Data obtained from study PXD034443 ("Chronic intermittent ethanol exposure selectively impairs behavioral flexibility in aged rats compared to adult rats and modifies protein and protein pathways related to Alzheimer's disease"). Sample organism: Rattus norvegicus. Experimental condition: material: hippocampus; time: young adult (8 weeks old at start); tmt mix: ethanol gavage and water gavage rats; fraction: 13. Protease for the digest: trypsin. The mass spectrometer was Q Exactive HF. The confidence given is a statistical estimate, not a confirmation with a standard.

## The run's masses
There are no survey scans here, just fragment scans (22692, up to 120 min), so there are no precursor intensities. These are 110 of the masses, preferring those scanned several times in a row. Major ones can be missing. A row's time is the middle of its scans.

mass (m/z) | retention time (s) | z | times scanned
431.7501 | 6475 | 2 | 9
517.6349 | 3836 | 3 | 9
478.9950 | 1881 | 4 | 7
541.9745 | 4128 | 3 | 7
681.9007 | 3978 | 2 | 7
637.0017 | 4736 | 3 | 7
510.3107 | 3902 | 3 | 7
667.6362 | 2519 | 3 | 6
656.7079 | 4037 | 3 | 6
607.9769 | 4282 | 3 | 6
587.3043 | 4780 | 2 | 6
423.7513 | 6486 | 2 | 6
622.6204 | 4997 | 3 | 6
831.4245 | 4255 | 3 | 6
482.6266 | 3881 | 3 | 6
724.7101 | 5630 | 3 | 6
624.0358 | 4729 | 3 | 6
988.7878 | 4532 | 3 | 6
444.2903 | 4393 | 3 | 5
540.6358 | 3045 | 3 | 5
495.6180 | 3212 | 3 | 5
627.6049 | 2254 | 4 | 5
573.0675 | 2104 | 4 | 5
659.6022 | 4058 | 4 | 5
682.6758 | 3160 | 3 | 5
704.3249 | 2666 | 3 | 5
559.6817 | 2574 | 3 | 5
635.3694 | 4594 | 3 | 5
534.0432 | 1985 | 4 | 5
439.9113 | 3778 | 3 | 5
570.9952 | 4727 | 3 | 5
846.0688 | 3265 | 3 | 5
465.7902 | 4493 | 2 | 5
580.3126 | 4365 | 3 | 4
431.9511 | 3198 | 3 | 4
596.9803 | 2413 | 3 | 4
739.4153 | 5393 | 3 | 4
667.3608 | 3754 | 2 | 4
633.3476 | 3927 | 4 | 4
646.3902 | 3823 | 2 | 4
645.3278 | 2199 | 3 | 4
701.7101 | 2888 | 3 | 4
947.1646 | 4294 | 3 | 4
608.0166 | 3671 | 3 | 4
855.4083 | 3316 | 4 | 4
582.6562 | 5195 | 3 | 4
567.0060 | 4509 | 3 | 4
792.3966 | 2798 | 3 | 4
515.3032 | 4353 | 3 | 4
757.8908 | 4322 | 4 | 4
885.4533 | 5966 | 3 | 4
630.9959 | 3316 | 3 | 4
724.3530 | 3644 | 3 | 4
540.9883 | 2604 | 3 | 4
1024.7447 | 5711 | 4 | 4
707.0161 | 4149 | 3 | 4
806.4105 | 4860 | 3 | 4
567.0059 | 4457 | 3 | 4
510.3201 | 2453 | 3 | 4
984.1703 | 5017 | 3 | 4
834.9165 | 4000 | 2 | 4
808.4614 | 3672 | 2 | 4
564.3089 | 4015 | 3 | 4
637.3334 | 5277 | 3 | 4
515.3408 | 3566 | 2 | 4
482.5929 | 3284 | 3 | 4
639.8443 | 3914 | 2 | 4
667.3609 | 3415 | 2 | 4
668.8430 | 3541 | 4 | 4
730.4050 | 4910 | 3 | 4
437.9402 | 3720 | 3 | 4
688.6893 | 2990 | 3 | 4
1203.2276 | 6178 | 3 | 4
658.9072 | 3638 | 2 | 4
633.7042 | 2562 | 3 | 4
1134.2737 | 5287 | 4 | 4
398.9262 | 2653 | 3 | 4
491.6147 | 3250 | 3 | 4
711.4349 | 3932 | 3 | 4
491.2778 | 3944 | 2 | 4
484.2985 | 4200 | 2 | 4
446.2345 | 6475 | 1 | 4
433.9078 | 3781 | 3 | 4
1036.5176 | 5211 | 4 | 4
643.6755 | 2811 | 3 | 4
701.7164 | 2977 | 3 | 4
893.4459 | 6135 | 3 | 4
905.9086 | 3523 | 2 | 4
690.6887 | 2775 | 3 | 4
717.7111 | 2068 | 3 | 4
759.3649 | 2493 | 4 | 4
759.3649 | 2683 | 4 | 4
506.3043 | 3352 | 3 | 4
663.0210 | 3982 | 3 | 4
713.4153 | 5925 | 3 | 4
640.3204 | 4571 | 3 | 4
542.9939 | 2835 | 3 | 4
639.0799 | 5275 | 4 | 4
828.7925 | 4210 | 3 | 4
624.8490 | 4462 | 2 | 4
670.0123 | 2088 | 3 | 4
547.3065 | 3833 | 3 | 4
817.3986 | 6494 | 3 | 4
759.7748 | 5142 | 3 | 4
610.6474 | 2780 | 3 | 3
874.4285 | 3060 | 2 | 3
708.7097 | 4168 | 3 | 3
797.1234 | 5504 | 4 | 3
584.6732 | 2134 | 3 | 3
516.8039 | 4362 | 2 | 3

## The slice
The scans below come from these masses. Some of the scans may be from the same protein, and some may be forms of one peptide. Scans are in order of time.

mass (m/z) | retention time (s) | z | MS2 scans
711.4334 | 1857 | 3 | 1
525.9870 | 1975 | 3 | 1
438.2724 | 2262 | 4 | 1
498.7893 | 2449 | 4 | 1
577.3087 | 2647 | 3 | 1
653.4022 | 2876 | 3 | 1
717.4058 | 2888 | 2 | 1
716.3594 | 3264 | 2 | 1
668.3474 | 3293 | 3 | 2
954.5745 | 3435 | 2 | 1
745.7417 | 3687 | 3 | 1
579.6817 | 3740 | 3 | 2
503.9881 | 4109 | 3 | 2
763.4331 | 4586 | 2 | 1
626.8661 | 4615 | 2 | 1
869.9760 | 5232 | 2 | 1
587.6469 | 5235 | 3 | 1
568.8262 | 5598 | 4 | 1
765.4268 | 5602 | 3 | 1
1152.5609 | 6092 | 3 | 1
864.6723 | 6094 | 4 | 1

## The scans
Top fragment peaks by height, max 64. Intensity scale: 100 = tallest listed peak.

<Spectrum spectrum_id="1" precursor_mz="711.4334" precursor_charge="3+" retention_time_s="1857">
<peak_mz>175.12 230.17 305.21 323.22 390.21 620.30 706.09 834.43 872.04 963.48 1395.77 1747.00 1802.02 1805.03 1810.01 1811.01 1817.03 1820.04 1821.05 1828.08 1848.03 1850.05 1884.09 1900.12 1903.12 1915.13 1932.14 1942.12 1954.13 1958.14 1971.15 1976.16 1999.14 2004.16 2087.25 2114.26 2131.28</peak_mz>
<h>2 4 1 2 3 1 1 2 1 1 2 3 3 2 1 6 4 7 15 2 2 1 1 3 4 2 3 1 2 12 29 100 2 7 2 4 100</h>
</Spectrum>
Potential peptides:
#1 (tmtpro)-K(tmtpro)K(tmtpro)ETITESAGR, probability 90%
Annotation: 175.12 = y1, 390.21 = y4, 620.30 = y6, 834.43 = y8, 963.48 = y9, 1395.77 = y10, 872.04 = b7^2, 305.21 = cleaved tag

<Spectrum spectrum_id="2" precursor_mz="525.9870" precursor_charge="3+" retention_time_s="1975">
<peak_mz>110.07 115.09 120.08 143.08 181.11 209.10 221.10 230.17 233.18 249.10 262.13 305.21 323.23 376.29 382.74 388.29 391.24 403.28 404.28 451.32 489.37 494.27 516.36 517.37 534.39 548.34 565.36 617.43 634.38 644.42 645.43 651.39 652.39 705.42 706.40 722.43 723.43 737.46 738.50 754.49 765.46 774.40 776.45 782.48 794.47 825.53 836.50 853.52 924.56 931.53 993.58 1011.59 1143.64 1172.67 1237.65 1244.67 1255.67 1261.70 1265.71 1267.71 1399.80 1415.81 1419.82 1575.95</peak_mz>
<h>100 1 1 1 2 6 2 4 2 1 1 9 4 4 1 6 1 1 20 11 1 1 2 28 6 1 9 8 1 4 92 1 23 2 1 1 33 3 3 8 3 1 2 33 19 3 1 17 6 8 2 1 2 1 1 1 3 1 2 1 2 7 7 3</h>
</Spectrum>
Potential peptides:
#1 (tmtpro)-VLQHAASNK(tmtpro), probability 99%
Annotation: 451.32 = y1, 565.36 = y2, 652.39 = y3, 723.43 = y4, 794.47 = y5, 931.53 = y6, 1172.67 = y8, 404.28 = b1, 517.37 = b2, 645.43 = b3, 782.48 = b4, 853.52 = b5, 924.56 = b6, 1011.59 = b7, 548.34 = y2-NH3, 634.38 = y3-H2O, 705.42 = y4-H2O, 706.40 = y4-NH3, 776.45 = y5-H2O, 765.46 = b4-NH3, 382.74 = b4-H2O^2, 836.50 = b5-NH3, 993.58 = b7-H2O, 376.29 = a1, 489.37 = a2, 617.43 = a3, 754.49 = a4, 825.53 = a5, 1575.95 = p, 115.09 = internal AA-CO, 143.08 = internal AA, 181.11 = internal HA-CO, 209.10 = internal HA, 110.07 = imm H, 305.21 = cleaved tag

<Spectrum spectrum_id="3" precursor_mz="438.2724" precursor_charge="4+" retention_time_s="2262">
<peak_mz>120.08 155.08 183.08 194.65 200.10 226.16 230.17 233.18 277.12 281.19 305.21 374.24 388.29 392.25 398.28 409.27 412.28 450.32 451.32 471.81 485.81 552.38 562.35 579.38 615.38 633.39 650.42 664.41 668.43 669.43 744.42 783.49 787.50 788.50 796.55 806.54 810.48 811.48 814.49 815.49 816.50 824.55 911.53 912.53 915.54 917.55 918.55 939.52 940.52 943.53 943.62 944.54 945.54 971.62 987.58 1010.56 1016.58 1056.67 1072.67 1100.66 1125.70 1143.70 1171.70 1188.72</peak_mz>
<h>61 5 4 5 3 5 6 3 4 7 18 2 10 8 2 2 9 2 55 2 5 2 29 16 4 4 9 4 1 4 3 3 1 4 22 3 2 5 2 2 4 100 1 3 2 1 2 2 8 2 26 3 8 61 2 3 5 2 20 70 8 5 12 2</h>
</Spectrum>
Potential peptides:
#1 (tmtpro)-SK(tmtpro)FEAQK(tmtpro), probability 99%
Annotation: 451.32 = y1, 226.16 = y1^2, 579.38 = y2, 650.42 = y3, 392.25 = b1, 824.55 = b2, 971.62 = b3, 1100.66 = b4, 1171.70 = b5, 562.35 = y2-NH3, 633.39 = y3-NH3, 806.54 = b2-H2O, 796.55 = a2, 943.62 = a3, 1072.67 = a4, 1143.70 = a5, 200.10 = internal AQ, 277.12 = internal FE, 120.08 = imm F, 305.21 = cleaved tag

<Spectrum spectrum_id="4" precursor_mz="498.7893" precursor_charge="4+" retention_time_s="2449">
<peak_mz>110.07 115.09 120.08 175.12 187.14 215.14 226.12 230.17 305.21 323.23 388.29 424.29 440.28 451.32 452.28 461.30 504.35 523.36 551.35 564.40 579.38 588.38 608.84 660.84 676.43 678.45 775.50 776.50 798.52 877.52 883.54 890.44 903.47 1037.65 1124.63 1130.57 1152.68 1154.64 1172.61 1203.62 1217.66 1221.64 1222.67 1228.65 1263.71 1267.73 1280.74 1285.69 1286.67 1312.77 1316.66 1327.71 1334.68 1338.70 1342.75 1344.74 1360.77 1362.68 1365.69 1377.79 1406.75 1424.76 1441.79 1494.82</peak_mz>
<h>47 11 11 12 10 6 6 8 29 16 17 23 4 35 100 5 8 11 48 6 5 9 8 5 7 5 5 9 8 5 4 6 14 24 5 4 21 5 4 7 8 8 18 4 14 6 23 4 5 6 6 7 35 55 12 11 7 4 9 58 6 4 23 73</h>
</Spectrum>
Potential peptides:
#1 (tmtpro)-FVPQDM(ox)RPLHK(tmtpro), probability 99%
Annotation: 451.32 = y1, 588.38 = y2, 798.52 = y4, 608.84 = y7^2, 1344.74 = y8, 1441.79 = y9, 452.28 = b1, 551.35 = b2, 1037.65 = y6-CH4SO, 1152.68 = y7-CH4SO, 1280.74 = y8-CH4SO, 1327.71 = y8-NH3, 1377.79 = y9-CH4SO, 1424.76 = y9-NH3, 424.29 = a1, 523.36 = a2, 110.07 = imm H, 120.08 = imm F, 305.21 = cleaved tag

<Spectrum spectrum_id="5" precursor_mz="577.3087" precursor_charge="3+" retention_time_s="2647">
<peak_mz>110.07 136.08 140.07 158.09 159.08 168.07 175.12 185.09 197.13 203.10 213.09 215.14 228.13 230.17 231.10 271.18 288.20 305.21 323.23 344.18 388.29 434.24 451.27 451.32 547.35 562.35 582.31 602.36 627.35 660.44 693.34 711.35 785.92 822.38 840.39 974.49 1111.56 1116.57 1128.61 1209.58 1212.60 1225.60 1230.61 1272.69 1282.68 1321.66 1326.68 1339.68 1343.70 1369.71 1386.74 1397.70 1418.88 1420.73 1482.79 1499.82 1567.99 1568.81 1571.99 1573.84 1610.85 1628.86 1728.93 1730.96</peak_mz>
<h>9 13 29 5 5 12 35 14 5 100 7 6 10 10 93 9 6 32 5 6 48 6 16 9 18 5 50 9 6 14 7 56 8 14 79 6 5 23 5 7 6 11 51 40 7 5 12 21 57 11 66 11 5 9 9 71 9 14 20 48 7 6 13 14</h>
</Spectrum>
Potential peptides:
#1 TELNK(tmtpro)EEMYIR, probability 99%
Annotation: 175.12 = y1, 288.20 = y2, 451.27 = y3, 582.31 = y4, 711.35 = y5, 840.39 = y6, 1272.69 = y7, 1386.74 = y8, 1499.82 = y9, 1628.86 = y10, 231.10 = b2, 344.18 = b3, 158.09 = y1-NH3, 271.18 = y2-NH3, 434.24 = y3-NH3, 693.34 = y5-H2O, 822.38 = y6-H2O, 1369.71 = y8-NH3, 1482.79 = y9-NH3, 1610.85 = y10-H2O, 213.09 = b2-H2O, 203.10 = a2, 228.13 = internal LN, 547.35 = internal NK(tmtpro), 562.35 = internal K(tmtpro)E, 660.44 = internal LNK(tmtpro), 136.08 = imm Y, 305.21 = cleaved tag

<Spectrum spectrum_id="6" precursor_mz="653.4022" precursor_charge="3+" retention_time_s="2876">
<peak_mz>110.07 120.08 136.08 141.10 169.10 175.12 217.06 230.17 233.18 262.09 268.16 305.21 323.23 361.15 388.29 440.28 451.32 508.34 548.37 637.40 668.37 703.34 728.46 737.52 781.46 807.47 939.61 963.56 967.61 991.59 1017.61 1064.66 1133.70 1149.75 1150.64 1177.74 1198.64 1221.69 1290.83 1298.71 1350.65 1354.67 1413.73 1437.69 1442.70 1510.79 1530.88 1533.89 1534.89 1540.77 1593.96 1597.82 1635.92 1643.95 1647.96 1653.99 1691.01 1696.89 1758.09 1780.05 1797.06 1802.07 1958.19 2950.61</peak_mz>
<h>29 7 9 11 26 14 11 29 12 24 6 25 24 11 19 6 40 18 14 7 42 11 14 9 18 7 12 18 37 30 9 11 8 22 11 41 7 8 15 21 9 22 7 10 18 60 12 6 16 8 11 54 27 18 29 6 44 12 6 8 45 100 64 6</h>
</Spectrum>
Potential peptides:
#1 (tmtpro)-K(tmtpro)TEPLIC(cam)GK(tmtpro), probability 99%
Annotation: 451.32 = y1, 508.34 = y2, 668.37 = y3, 781.46 = y4, 991.59 = y6, 1221.69 = y8, 737.52 = b1, 967.61 = b3, 1064.66 = b4, 1177.74 = b5, 1290.83 = b6, 637.40 = b6-NH3^2, 939.61 = a3, 1149.75 = a5, 1958.19 = p, 305.21 = cleaved tag

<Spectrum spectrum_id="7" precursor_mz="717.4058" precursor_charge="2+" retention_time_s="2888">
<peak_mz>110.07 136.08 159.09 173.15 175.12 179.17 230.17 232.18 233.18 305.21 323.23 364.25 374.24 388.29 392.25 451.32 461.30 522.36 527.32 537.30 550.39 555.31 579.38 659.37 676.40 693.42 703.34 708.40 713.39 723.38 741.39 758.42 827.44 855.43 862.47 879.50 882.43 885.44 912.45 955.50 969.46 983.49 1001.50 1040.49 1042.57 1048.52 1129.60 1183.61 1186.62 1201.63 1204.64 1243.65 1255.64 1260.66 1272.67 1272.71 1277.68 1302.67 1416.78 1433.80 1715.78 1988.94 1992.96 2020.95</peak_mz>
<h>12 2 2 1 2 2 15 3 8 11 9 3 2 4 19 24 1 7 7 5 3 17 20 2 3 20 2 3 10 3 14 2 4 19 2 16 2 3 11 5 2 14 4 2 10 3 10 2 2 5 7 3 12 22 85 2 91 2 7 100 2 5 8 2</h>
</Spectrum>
Potential peptides:
#1 (tmtpro)-SYWNGAK(tmtpro), probability 99%
Annotation: 451.32 = y1, 522.36 = y2, 579.38 = y3, 693.42 = y4, 879.50 = y5, 1042.57 = y6, 392.25 = b1, 555.31 = b2, 741.39 = b3, 855.43 = b4, 912.45 = b5, 983.49 = b6, 676.40 = y4-NH3, 862.47 = y5-NH3, 537.30 = b2-H2O, 723.38 = b3-H2O, 364.25 = a1, 527.32 = a2, 713.39 = a3, 827.44 = a4, 955.50 = a6, 708.40 = p-H2O^2, 1433.80 = p, 136.08 = imm Y, 159.09 = imm W, 305.21 = cleaved tag

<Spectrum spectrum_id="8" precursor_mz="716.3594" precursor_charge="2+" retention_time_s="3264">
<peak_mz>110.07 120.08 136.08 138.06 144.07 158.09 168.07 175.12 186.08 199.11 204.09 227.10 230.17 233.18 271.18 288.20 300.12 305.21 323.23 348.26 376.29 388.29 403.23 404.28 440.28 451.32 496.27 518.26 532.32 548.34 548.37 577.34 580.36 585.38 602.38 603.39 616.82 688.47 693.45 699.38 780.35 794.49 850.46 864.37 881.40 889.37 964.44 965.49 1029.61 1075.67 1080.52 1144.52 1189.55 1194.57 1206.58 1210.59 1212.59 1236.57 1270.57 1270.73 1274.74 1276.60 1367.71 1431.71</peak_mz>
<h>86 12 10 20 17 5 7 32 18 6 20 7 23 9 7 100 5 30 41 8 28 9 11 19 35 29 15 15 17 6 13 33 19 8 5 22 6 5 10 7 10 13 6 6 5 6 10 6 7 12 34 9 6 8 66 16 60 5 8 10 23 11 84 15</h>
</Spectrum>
Potential peptides:
#1 (tmtpro)-VM(ox)TFDDDIR, probability 99%
Annotation: 175.12 = y1, 288.20 = y2, 403.23 = y3, 518.26 = y4, 780.35 = y6, 881.40 = y7, 404.28 = b1, 1144.52 = b7, 158.09 = y1-NH3, 271.18 = y2-NH3, 864.37 = y7-NH3, 964.44 = y8-CH4SO, 850.46 = b5-CH4SO, 965.49 = b6-CH4SO, 1080.52 = b7-CH4SO, 376.29 = a1, 1431.71 = p, 120.08 = imm F, 305.21 = cleaved tag

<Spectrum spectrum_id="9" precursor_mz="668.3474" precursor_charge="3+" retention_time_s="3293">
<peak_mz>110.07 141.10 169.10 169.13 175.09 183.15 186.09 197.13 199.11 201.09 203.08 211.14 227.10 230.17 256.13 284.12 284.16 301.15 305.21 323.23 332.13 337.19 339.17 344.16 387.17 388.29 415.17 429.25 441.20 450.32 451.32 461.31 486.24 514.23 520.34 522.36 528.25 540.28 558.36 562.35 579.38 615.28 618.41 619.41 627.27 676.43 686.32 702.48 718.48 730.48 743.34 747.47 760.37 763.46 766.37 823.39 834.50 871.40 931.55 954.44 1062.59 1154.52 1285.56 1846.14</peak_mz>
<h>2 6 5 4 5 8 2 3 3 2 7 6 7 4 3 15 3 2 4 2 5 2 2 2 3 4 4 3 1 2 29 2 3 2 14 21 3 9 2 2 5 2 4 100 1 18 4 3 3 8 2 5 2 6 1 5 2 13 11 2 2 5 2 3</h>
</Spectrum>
Potential peptides:
#1 MAEPVSAGQPEGMVPAK(tmtpro), probability 99%
Annotation: 451.32 = y1, 522.36 = y2, 619.41 = y3, 718.48 = y4, 203.08 = b2, 332.13 = b3, 528.25 = b5, 615.28 = b6, 686.32 = b7, 743.34 = b8, 871.40 = b9, 1154.52 = b12, 1285.56 = b13, 175.09 = a2, 141.10 = internal PA-CO, 169.10 = internal PA, 169.13 = internal PV-CO, 186.09 = internal GQ, 197.13 = internal PV, 199.11 = internal EP-CO, 201.09 = internal AE, 227.10 = internal EP, 284.12 = internal PEG, 284.16 = internal PVS, 344.16 = internal SAGQ, 415.17 = internal PEGM, 514.23 = internal PEGMV, 540.28 = internal PVSAGQ, 305.21 = cleaved tag

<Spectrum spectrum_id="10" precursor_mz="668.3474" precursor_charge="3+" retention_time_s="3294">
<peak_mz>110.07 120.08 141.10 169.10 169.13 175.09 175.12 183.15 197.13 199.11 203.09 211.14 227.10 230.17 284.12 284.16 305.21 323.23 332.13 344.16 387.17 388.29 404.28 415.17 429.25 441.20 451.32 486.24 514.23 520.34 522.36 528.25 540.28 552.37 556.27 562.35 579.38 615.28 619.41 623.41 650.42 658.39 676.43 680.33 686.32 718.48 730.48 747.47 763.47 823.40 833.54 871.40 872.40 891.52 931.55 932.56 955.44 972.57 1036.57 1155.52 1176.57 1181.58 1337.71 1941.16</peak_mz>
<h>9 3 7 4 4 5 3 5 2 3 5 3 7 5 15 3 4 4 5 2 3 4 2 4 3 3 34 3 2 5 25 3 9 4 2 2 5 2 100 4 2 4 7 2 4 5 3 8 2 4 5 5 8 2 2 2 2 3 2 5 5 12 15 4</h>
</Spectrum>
Same precursor as scan 9 and at about the same time. The peaks in common include scan 9's b5, b6, b7, b9, y1, y2, y3 and y4.
Potential peptides:
#1 MAEPVSAGQPEGMVPAK(tmtpro), probability 99%
Annotation: 451.32 = y1, 522.36 = y2, 619.41 = y3, 718.48 = y4, 203.09 = b2, 332.13 = b3, 528.25 = b5, 615.28 = b6, 686.32 = b7, 871.40 = b9, 175.09 = a2, 141.10 = internal PA-CO, 169.10 = internal PA, 169.13 = internal PV-CO, 197.13 = internal PV, 199.11 = internal EP-CO, 227.10 = internal EP, 284.12 = internal PEG, 284.16 = internal PVS, 344.16 = internal SAGQ, 415.17 = internal PEGM, 514.23 = internal PEGMV, 540.28 = internal PVSAGQ, 305.21 = cleaved tag

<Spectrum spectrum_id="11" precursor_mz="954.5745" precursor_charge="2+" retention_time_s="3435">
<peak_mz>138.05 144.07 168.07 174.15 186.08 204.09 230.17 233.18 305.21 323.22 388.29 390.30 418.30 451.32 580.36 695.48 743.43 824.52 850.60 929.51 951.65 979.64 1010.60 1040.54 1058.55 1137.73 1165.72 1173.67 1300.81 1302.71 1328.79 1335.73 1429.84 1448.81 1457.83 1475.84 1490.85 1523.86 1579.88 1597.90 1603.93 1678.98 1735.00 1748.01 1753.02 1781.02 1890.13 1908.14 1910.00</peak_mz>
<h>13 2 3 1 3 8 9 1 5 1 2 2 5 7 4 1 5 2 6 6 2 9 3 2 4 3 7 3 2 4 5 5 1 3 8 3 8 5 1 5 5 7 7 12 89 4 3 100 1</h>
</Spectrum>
Potential peptides:
#1 (tmtpro)-IK(tmtpro)EWYEK(tmtpro), probability 99%
Annotation: 451.32 = y1, 580.36 = y2, 743.43 = y3, 929.51 = y4, 1058.55 = y5, 1490.85 = y6, 418.30 = b1, 850.60 = b2, 979.64 = b3, 1165.72 = b4, 1328.79 = b5, 1457.83 = b6, 1040.54 = y5-H2O, 390.30 = a1, 951.65 = a3, 1137.73 = a4, 1429.84 = a6, 1908.14 = p, 305.21 = cleaved tag

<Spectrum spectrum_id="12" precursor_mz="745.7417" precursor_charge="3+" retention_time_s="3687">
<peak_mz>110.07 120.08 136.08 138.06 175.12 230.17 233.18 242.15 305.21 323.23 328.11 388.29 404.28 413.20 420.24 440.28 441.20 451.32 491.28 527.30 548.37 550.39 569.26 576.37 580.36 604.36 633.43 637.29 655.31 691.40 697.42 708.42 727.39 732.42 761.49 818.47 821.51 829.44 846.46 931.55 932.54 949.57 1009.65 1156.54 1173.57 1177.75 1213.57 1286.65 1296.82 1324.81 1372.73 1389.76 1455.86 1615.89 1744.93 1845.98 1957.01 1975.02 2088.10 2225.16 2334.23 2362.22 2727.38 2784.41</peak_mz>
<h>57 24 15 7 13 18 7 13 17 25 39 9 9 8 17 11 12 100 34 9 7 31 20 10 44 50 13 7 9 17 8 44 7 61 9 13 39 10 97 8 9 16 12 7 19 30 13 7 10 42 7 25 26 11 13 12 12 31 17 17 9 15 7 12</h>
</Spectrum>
Potential peptides:
#1 (tmtpro)-DAIQNPN(deam)DIQLQEK(tmtpro), probability 90%
Annotation: 451.32 = y1, 580.36 = y2, 708.42 = y3, 821.51 = y4, 949.57 = y5, 1389.76 = y9, 1744.93 = y12, 420.24 = b1, 491.28 = b2, 604.36 = b3, 732.42 = b4, 846.46 = b5, 1173.57 = b8, 1286.65 = b9, 691.40 = y3-NH3, 931.55 = y5-H2O, 932.54 = y5-NH3, 1372.73 = y9-NH3, 829.44 = b5-NH3, 1156.54 = b8-NH3, 576.37 = a3, 818.47 = a5, 242.15 = internal IQ, 328.11 = internal PN(deam)D, 441.20 = internal PN(deam)DI, 569.26 = internal PN(deam)DIQ, 305.21 = cleaved tag

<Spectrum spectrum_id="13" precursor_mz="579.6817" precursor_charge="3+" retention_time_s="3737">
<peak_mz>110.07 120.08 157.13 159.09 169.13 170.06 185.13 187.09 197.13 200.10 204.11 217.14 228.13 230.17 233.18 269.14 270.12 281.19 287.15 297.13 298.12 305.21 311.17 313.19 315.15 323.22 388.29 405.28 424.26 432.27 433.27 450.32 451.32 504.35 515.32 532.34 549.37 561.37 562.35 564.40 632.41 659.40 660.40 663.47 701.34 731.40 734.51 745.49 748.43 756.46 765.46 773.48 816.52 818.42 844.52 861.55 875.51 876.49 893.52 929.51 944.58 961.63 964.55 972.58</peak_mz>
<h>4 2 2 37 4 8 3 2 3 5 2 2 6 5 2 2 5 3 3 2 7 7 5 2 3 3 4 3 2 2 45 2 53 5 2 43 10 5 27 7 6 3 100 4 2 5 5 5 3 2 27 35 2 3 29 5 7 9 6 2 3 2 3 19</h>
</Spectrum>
Potential peptides:
#1 (tmtpro)-QVQLAQWQK(tmtpro), probability 99%
Annotation: 451.32 = y1, 765.46 = y3, 893.52 = y4, 964.55 = y5, 433.27 = b1, 532.34 = b2, 660.40 = b3, 773.48 = b4, 844.52 = b5, 972.58 = b6, 561.37 = y2-H2O, 562.35 = y2-NH3, 748.43 = y3-NH3, 875.51 = y4-H2O, 876.49 = y4-NH3, 515.32 = b2-NH3, 756.46 = b4-NH3, 405.28 = a1, 504.35 = a2, 632.41 = a3, 745.49 = a4, 816.52 = a5, 944.58 = a6, 157.13 = internal LA-CO, 185.13 = internal LA, 200.10 = internal AQ, 228.13 = internal VQ, 287.15 = internal QW-CO, 313.19 = internal QLA, 315.15 = internal QW, 159.09 = imm W, 305.21 = cleaved tag

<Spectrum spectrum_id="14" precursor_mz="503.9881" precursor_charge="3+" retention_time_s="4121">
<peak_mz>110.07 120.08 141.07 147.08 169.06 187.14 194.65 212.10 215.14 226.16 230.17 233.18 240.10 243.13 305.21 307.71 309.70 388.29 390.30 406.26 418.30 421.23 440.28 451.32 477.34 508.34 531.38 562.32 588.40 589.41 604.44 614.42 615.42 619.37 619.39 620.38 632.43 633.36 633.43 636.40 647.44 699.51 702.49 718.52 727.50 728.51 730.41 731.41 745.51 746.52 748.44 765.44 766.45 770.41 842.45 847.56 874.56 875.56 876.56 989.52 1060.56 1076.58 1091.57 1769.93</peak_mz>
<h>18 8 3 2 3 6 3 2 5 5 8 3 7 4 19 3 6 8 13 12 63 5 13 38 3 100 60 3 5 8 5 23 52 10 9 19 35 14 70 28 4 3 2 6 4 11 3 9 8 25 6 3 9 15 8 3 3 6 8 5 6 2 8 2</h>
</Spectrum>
Potential peptides:
#1 (tmtpro)-LITLEQGK(tmtpro), probability 99%
Annotation: 451.32 = y1, 226.16 = y1^2, 508.34 = y2, 636.40 = y3, 765.44 = y4, 418.30 = b1, 531.38 = b2, 632.43 = b3, 745.51 = b4, 874.56 = b5, 619.37 = y3-NH3, 614.42 = b3-H2O, 727.50 = b4-H2O, 390.30 = a1, 604.44 = a3, 187.14 = internal IT-CO, 215.14 = internal IT, 243.13 = internal LE, 305.21 = cleaved tag

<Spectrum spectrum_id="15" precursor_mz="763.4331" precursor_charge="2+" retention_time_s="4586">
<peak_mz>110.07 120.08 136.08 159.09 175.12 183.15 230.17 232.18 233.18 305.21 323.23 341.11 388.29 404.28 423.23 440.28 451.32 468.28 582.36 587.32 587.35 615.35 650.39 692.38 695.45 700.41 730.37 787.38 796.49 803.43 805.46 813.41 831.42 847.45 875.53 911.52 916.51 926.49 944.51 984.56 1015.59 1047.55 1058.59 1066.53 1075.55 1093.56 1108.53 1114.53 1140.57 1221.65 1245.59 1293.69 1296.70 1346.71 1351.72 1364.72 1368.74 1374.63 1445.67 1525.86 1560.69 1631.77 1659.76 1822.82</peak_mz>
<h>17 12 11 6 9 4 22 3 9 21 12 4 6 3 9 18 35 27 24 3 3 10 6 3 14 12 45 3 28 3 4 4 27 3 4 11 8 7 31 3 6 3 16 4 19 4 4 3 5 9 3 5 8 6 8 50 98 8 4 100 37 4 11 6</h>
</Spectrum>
Potential peptides:
#1 (tmtpro)-YFDTLMK(tmtpro), probability 99%
Annotation: 451.32 = y1, 582.36 = y2, 695.45 = y3, 796.49 = y4, 911.52 = y5, 1058.59 = y6, 468.28 = b1, 615.35 = b2, 730.37 = b3, 831.42 = b4, 944.51 = b5, 1075.55 = b6, 813.41 = b4-H2O, 926.49 = b5-H2O, 440.28 = a1, 587.35 = a2, 803.43 = a4, 916.51 = a5, 1047.55 = a6, 1525.86 = p, 120.08 = imm F, 136.08 = imm Y, 305.21 = cleaved tag

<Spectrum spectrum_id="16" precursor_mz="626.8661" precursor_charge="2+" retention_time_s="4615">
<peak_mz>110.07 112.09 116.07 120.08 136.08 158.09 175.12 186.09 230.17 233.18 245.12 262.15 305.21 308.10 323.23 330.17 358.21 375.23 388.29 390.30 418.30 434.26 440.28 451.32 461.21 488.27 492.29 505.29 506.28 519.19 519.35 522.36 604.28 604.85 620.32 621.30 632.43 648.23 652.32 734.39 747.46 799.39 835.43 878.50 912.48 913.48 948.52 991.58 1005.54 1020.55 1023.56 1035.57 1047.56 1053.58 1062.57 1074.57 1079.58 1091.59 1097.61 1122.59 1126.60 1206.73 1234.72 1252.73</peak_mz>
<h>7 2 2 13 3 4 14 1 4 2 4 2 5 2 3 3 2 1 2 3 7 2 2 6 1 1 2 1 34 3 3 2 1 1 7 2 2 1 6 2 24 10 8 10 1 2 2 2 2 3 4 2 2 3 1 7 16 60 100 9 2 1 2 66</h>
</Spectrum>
Potential peptides:
#1 (tmtpro)-ITLDMLSR, probability 99%
Annotation: 175.12 = y1, 262.15 = y2, 375.23 = y3, 506.28 = y4, 621.30 = y5, 734.39 = y6, 835.43 = y7, 418.30 = b1, 519.35 = b2, 632.43 = b3, 747.46 = b4, 878.50 = b5, 991.58 = b6, 158.09 = y1-NH3, 245.12 = y2-NH3, 358.21 = y3-NH3, 488.27 = y4-H2O, 604.28 = y5-NH3, 390.30 = a1, 1252.73 = p, 330.17 = internal TLD, 461.21 = internal TLDM, 112.09 = imm R-NH3, 305.21 = cleaved tag

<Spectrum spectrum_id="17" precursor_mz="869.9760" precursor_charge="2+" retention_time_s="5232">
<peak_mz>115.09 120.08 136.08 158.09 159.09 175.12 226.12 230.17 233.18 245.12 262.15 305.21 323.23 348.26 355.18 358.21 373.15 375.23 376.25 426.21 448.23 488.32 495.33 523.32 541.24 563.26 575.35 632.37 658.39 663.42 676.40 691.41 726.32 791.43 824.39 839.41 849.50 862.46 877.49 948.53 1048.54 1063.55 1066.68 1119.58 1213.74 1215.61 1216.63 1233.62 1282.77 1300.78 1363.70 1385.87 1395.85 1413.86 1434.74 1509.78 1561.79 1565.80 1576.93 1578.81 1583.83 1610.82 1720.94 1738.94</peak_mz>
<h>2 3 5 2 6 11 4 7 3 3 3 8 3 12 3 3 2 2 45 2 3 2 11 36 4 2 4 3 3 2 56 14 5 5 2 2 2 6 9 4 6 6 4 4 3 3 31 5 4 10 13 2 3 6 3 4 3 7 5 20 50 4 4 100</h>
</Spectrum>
Potential peptides:
#1 (tmtpro)-AFPAWADTSILSR, probability 99%
Annotation: 175.12 = y1, 262.15 = y2, 375.23 = y3, 488.32 = y4, 575.35 = y5, 676.40 = y6, 791.43 = y7, 862.46 = y8, 1048.54 = y9, 1119.58 = y10, 1216.63 = y11, 1363.70 = y12, 376.25 = b1, 523.32 = b2, 691.41 = b4, 877.49 = b5, 948.53 = b6, 1063.55 = b7, 158.09 = y1-NH3, 245.12 = y2-NH3, 358.21 = y3-NH3, 658.39 = y6-H2O, 1233.62 = b9-H2O, 348.26 = a1, 495.33 = a2, 663.42 = a4, 849.50 = a5, 1738.94 = p, 355.18 = internal PAW, 373.15 = internal WAD, 426.21 = internal PAWA, 541.24 = internal PAWAD, 120.08 = imm F, 159.09 = imm W, 305.21 = cleaved tag

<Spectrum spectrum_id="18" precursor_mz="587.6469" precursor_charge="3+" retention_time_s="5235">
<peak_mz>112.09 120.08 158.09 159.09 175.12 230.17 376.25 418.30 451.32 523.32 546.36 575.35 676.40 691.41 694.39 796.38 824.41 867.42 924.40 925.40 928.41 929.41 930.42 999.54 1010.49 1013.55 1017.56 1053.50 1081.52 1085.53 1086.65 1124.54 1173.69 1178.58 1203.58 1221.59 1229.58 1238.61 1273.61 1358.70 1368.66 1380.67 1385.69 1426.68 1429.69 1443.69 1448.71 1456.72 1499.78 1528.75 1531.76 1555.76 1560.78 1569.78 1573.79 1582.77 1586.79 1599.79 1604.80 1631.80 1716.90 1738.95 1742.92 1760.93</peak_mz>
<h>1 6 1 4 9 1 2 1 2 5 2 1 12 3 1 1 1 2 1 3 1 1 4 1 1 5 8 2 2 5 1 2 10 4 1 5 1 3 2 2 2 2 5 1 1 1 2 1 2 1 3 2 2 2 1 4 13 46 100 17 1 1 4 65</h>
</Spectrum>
Against scan 17, the neutral mass is about 21.98 Da heavier. Recurring here: scan 17's b1, b2, b4, y1, y5 and y6. Moved by the same mass: scan 17's b7 to 1085.53, y11 to 1238.61, y12 to 1385.69.
Potential peptides:
#1 (tmtpro)-AFPAWADTSILSR, carrying a sodium ion in place of a proton (+21.982 Da) at an undetermined site, probability 90%
Annotation: 175.12 = y1, 575.35 = y5, 676.40 = y6, 1238.61 = y11, 1385.69 = y12, 376.25 = b1, 523.32 = b2, 691.41 = b4, 1085.53 = b7, 1273.61 = b9, 1499.78 = b11, 158.09 = y1-NH3, 796.38 = y7-NH3, 867.42 = y8-NH3, 1053.50 = y9-NH3, 1124.54 = y10-NH3, 1221.59 = y11-NH3, 1368.66 = y12-NH3, 1760.93 = p, 112.09 = imm R-NH3, 120.08 = imm F, 159.09 = imm W

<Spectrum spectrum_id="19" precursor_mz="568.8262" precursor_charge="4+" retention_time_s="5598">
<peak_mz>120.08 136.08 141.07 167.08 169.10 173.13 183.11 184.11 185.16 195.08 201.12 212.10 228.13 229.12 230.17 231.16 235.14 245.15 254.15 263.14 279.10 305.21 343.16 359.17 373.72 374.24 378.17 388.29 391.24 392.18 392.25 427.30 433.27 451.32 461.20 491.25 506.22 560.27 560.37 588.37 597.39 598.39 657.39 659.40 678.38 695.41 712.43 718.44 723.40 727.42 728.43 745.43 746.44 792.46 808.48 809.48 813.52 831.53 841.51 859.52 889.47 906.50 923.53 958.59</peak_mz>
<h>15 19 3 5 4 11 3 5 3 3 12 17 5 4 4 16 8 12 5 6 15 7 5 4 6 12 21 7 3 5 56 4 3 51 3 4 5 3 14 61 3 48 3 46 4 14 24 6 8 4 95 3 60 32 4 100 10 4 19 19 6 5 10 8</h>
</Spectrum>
Potential peptides:
#1 (tmtpro)-SPVASIVYDLNPNFK(tmtpro), probability 99%
Annotation: 451.32 = y1, 598.39 = y2, 712.43 = y3, 809.48 = y4, 923.53 = y5, 392.25 = b1, 588.37 = b3, 659.40 = b4, 746.44 = b5, 859.52 = b6, 958.59 = b7, 695.41 = y3-NH3, 792.46 = y4-NH3, 906.50 = y5-NH3, 728.43 = b5-H2O, 841.51 = b6-H2O, 560.37 = a3, 718.44 = a5, 831.53 = a6, 173.13 = internal SI-CO, 183.11 = internal SI-H2O, 184.11 = internal NP-CO, 201.12 = internal SI, 212.10 = internal NP, 228.13 = internal LN, 229.12 = internal DL, 235.14 = internal VY-CO, 263.14 = internal VY, 279.10 = internal YD, 343.16 = internal DLN, 359.17 = internal PNF, 378.17 = internal VYD, 392.18 = internal YDL, 491.25 = internal IVYD, 506.22 = internal YDLN, 120.08 = imm F, 136.08 = imm Y, 305.21 = cleaved tag

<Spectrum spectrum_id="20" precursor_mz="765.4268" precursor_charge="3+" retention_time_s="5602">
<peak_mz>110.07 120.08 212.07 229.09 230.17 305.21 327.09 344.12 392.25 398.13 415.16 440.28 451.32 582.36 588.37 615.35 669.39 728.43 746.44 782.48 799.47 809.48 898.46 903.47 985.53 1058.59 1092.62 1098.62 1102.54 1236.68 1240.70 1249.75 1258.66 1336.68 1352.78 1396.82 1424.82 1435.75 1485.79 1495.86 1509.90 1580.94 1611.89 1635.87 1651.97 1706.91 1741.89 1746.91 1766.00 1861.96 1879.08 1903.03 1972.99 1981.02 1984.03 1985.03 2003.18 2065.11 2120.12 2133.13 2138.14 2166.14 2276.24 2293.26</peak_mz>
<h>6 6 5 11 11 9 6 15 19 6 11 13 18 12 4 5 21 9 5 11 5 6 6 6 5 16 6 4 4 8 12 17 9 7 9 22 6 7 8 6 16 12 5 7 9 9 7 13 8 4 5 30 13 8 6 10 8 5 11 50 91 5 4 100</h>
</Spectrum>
Against scan 19, this peptide measures about 21.98 Da heavier. Recurring here: scan 19's b1, b3, b5, y1 and y4.
Potential peptides:
#1 (tmtpro)-SPVASIVYDLNPNFK(tmtpro), carrying a sodium ion in place of a proton (+21.982 Da) at an undetermined site, probability 90%
Annotation: 451.32 = y1, 809.48 = y4, 1336.68 = y8, 1435.75 = y9, 1635.87 = y11, 1706.91 = y12, 1903.03 = y14, 392.25 = b1, 588.37 = b3, 746.44 = b5, 1258.66 = b9, 1485.79 = b11, 728.43 = b5-H2O, 120.08 = imm F, 305.21 = cleaved tag

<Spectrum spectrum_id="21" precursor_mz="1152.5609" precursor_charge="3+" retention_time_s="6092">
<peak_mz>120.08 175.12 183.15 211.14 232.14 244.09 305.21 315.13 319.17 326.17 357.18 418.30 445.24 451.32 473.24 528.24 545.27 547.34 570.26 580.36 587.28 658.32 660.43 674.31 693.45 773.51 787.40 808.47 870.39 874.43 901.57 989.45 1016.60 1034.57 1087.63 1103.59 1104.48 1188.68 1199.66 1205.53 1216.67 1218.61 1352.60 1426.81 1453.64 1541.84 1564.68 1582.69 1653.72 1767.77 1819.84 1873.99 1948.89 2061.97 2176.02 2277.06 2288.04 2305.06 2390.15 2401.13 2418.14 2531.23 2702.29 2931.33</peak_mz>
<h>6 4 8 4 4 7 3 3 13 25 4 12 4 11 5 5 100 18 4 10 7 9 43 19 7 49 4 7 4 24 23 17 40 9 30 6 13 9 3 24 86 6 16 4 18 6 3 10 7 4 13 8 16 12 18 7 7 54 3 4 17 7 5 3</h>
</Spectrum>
Potential peptides:
#1 (tmtpro)-IELLQDAEPLDFNAETFTDDSLEPESGR, probability 99%
Annotation: 175.12 = y1, 232.14 = y2, 319.17 = y3, 545.27 = y5, 674.31 = y6, 787.40 = y7, 874.43 = y8, 989.45 = y9, 1104.48 = y10, 1205.53 = y11, 1352.60 = y12, 1453.64 = y13, 1582.69 = y14, 1653.72 = y15, 1767.77 = y16, 418.30 = b1, 547.34 = b2, 660.43 = b3, 773.51 = b4, 901.57 = b5, 1016.60 = b6, 1087.63 = b7, 1216.67 = b8, 1426.81 = b10, 1541.84 = b11, 1873.99 = b14, 528.24 = y5-NH3, 1564.68 = y14-H2O, 1199.66 = b8-NH3, 1188.68 = a8, 183.15 = internal PL-CO, 211.14 = internal PL, 244.09 = internal QD, 315.13 = internal QDA, 326.17 = internal PLD, 357.18 = internal LQD, 473.24 = internal PLDF, 587.28 = internal PLDFN, 658.32 = internal PLDFNA, 120.08 = imm F, 305.21 = cleaved tag

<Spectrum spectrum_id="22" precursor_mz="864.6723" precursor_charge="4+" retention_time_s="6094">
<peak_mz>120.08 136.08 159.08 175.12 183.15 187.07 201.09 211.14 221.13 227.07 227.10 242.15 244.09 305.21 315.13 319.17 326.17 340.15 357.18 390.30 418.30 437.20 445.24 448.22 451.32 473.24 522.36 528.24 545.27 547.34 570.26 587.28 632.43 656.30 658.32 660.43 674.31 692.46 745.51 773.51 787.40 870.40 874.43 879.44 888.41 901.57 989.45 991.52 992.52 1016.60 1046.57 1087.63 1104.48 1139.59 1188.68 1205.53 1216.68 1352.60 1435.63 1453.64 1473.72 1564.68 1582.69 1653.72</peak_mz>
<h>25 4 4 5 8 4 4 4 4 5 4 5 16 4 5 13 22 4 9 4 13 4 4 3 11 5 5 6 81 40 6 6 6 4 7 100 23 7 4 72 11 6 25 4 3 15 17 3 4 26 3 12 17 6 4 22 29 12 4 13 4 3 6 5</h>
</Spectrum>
Same neutral mass as scan 21, at another charge and at about the same time. Recurring here: scan 21's y8, y9, y10, y11, y12, y13, y14 and y15.
Potential peptides:
#1 (tmtpro)-IELLQDAEPLDFNAETFTDDSLEPESGR, probability 99%
Annotation: 175.12 = y1, 319.17 = y3, 448.22 = y4, 545.27 = y5, 674.31 = y6, 787.40 = y7, 874.43 = y8, 989.45 = y9, 1104.48 = y10, 1205.53 = y11, 1352.60 = y12, 1453.64 = y13, 1582.69 = y14, 1653.72 = y15, 418.30 = b1, 547.34 = b2, 660.43 = b3, 773.51 = b4, 901.57 = b5, 1016.60 = b6, 1087.63 = b7, 1216.68 = b8, 528.24 = y5-NH3, 656.30 = y6-H2O, 1435.63 = y13-H2O, 1564.68 = y14-H2O, 390.30 = a1, 632.43 = a3, 745.51 = a4, 1188.68 = a8, 159.08 = internal DA-CO, 183.15 = internal PL-CO, 187.07 = internal DA, 201.09 = internal AE, 211.14 = internal PL, 227.10 = internal EP, 242.15 = internal LQ, 244.09 = internal QD, 315.13 = internal QDA, 326.17 = internal PLD, 357.18 = internal LQD, 473.24 = internal PLDF, 587.28 = internal PLDFN, 658.32 = internal PLDFNA, 120.08 = imm F, 305.21 = cleaved tag

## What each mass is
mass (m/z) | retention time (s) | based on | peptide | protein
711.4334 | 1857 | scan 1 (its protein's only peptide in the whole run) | (tmtpro)-K(tmtpro)K(tmtpro)ETITESAGR | Tmco1 (rests on one peptide)
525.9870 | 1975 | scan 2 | (tmtpro)-VLQHAASNK(tmtpro) | Iqgap2
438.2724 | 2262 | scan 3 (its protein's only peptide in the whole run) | (tmtpro)-SK(tmtpro)FEAQK(tmtpro) | Idh1 (rests on one peptide)
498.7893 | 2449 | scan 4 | (tmtpro)-FVPQDM(ox)RPLHK(tmtpro) | Dock4
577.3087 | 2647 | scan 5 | TELNK(tmtpro)EEMYIR | Dock4
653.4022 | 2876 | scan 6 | (tmtpro)-K(tmtpro)TEPLIC(cam)GK(tmtpro) | Gprin1
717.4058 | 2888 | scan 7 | (tmtpro)-SYWNGAK(tmtpro) | Lmbrd2
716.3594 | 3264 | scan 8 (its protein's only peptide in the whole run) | (tmtpro)-VM(ox)TFDDDIR | Armc6 (rests on one peptide)
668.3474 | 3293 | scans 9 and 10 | MAEPVSAGQPEGMVPAK(tmtpro) | Gprin1
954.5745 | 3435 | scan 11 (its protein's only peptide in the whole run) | (tmtpro)-IK(tmtpro)EWYEK(tmtpro) | KRT10 of Homo sapiens (or a close relative), a contaminant (rests on one peptide)
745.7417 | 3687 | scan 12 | (tmtpro)-DAIQNPN(deam)DIQLQEK(tmtpro) | Cyria
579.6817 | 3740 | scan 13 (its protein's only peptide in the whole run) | (tmtpro)-QVQLAQWQK(tmtpro) | Coa3 (rests on one peptide)
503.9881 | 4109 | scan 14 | (tmtpro)-LITLEQGK(tmtpro) | Aldh6a1
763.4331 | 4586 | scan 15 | (tmtpro)-YFDTLMK(tmtpro) | Iqgap2
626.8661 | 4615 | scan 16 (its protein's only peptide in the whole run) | (tmtpro)-ITLDMLSR | Lrsam1 (rests on one peptide)
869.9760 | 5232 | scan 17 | (tmtpro)-AFPAWADTSILSR | Aldh6a1
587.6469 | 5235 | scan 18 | (tmtpro)-AFPAWADTSILSR with a sodium ion in place of a proton (+21.982 Da); the site is not settled | Aldh6a1
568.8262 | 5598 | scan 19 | (tmtpro)-SPVASIVYDLNPNFK(tmtpro) | Nars1
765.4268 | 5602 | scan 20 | (tmtpro)-SPVASIVYDLNPNFK(tmtpro) + a sodium ion in place of a proton (+21.982 Da) (site open) | Nars1
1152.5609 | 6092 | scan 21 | (tmtpro)-IELLQDAEPLDFNAETFTDDSLEPESGR | Lmbrd2
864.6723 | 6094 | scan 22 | (tmtpro)-IELLQDAEPLDFNAETFTDDSLEPESGR | Lmbrd2

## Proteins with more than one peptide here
- Scans 2 and 15: 2 peptides of IQ motif containing GTPase activating protein 2 (Iqgap2, A0A8I6AM38). These scans cover residues 579-585 and 1144-1152 of its 1575 residues.
- Scans 4 and 5: 2 peptides of Dedicator of cytokinesis protein 4 (Dock4, A0A8I5ZNR8). These scans cover residues 1200-1210 and 1573-1583 of its 1978 residues.
- Scans 6, 9 and 10: 2 peptides of G protein-regulated inducer of neurite outgrowth 1 (Gprin1, A0A8I6AJM0). These scans cover residues 131-139 and 312-328 of its 914 residues.
- Scans 7, 21 and 22: 2 peptides of LMBR1 domain containing 2 (Lmbrd2, D3ZUP8). These scans cover residues 212-218 and 648-675 of its 694 residues.
- Scans 14, 17 and 18: 2 peptides of Methylmalonate-semialdehyde/malonate-semialdehyde dehydrogenase [acylating], mitochondrial (Aldh6a1, Q02253). These scans cover residues 89-101 and 122-129 of its 535 residues.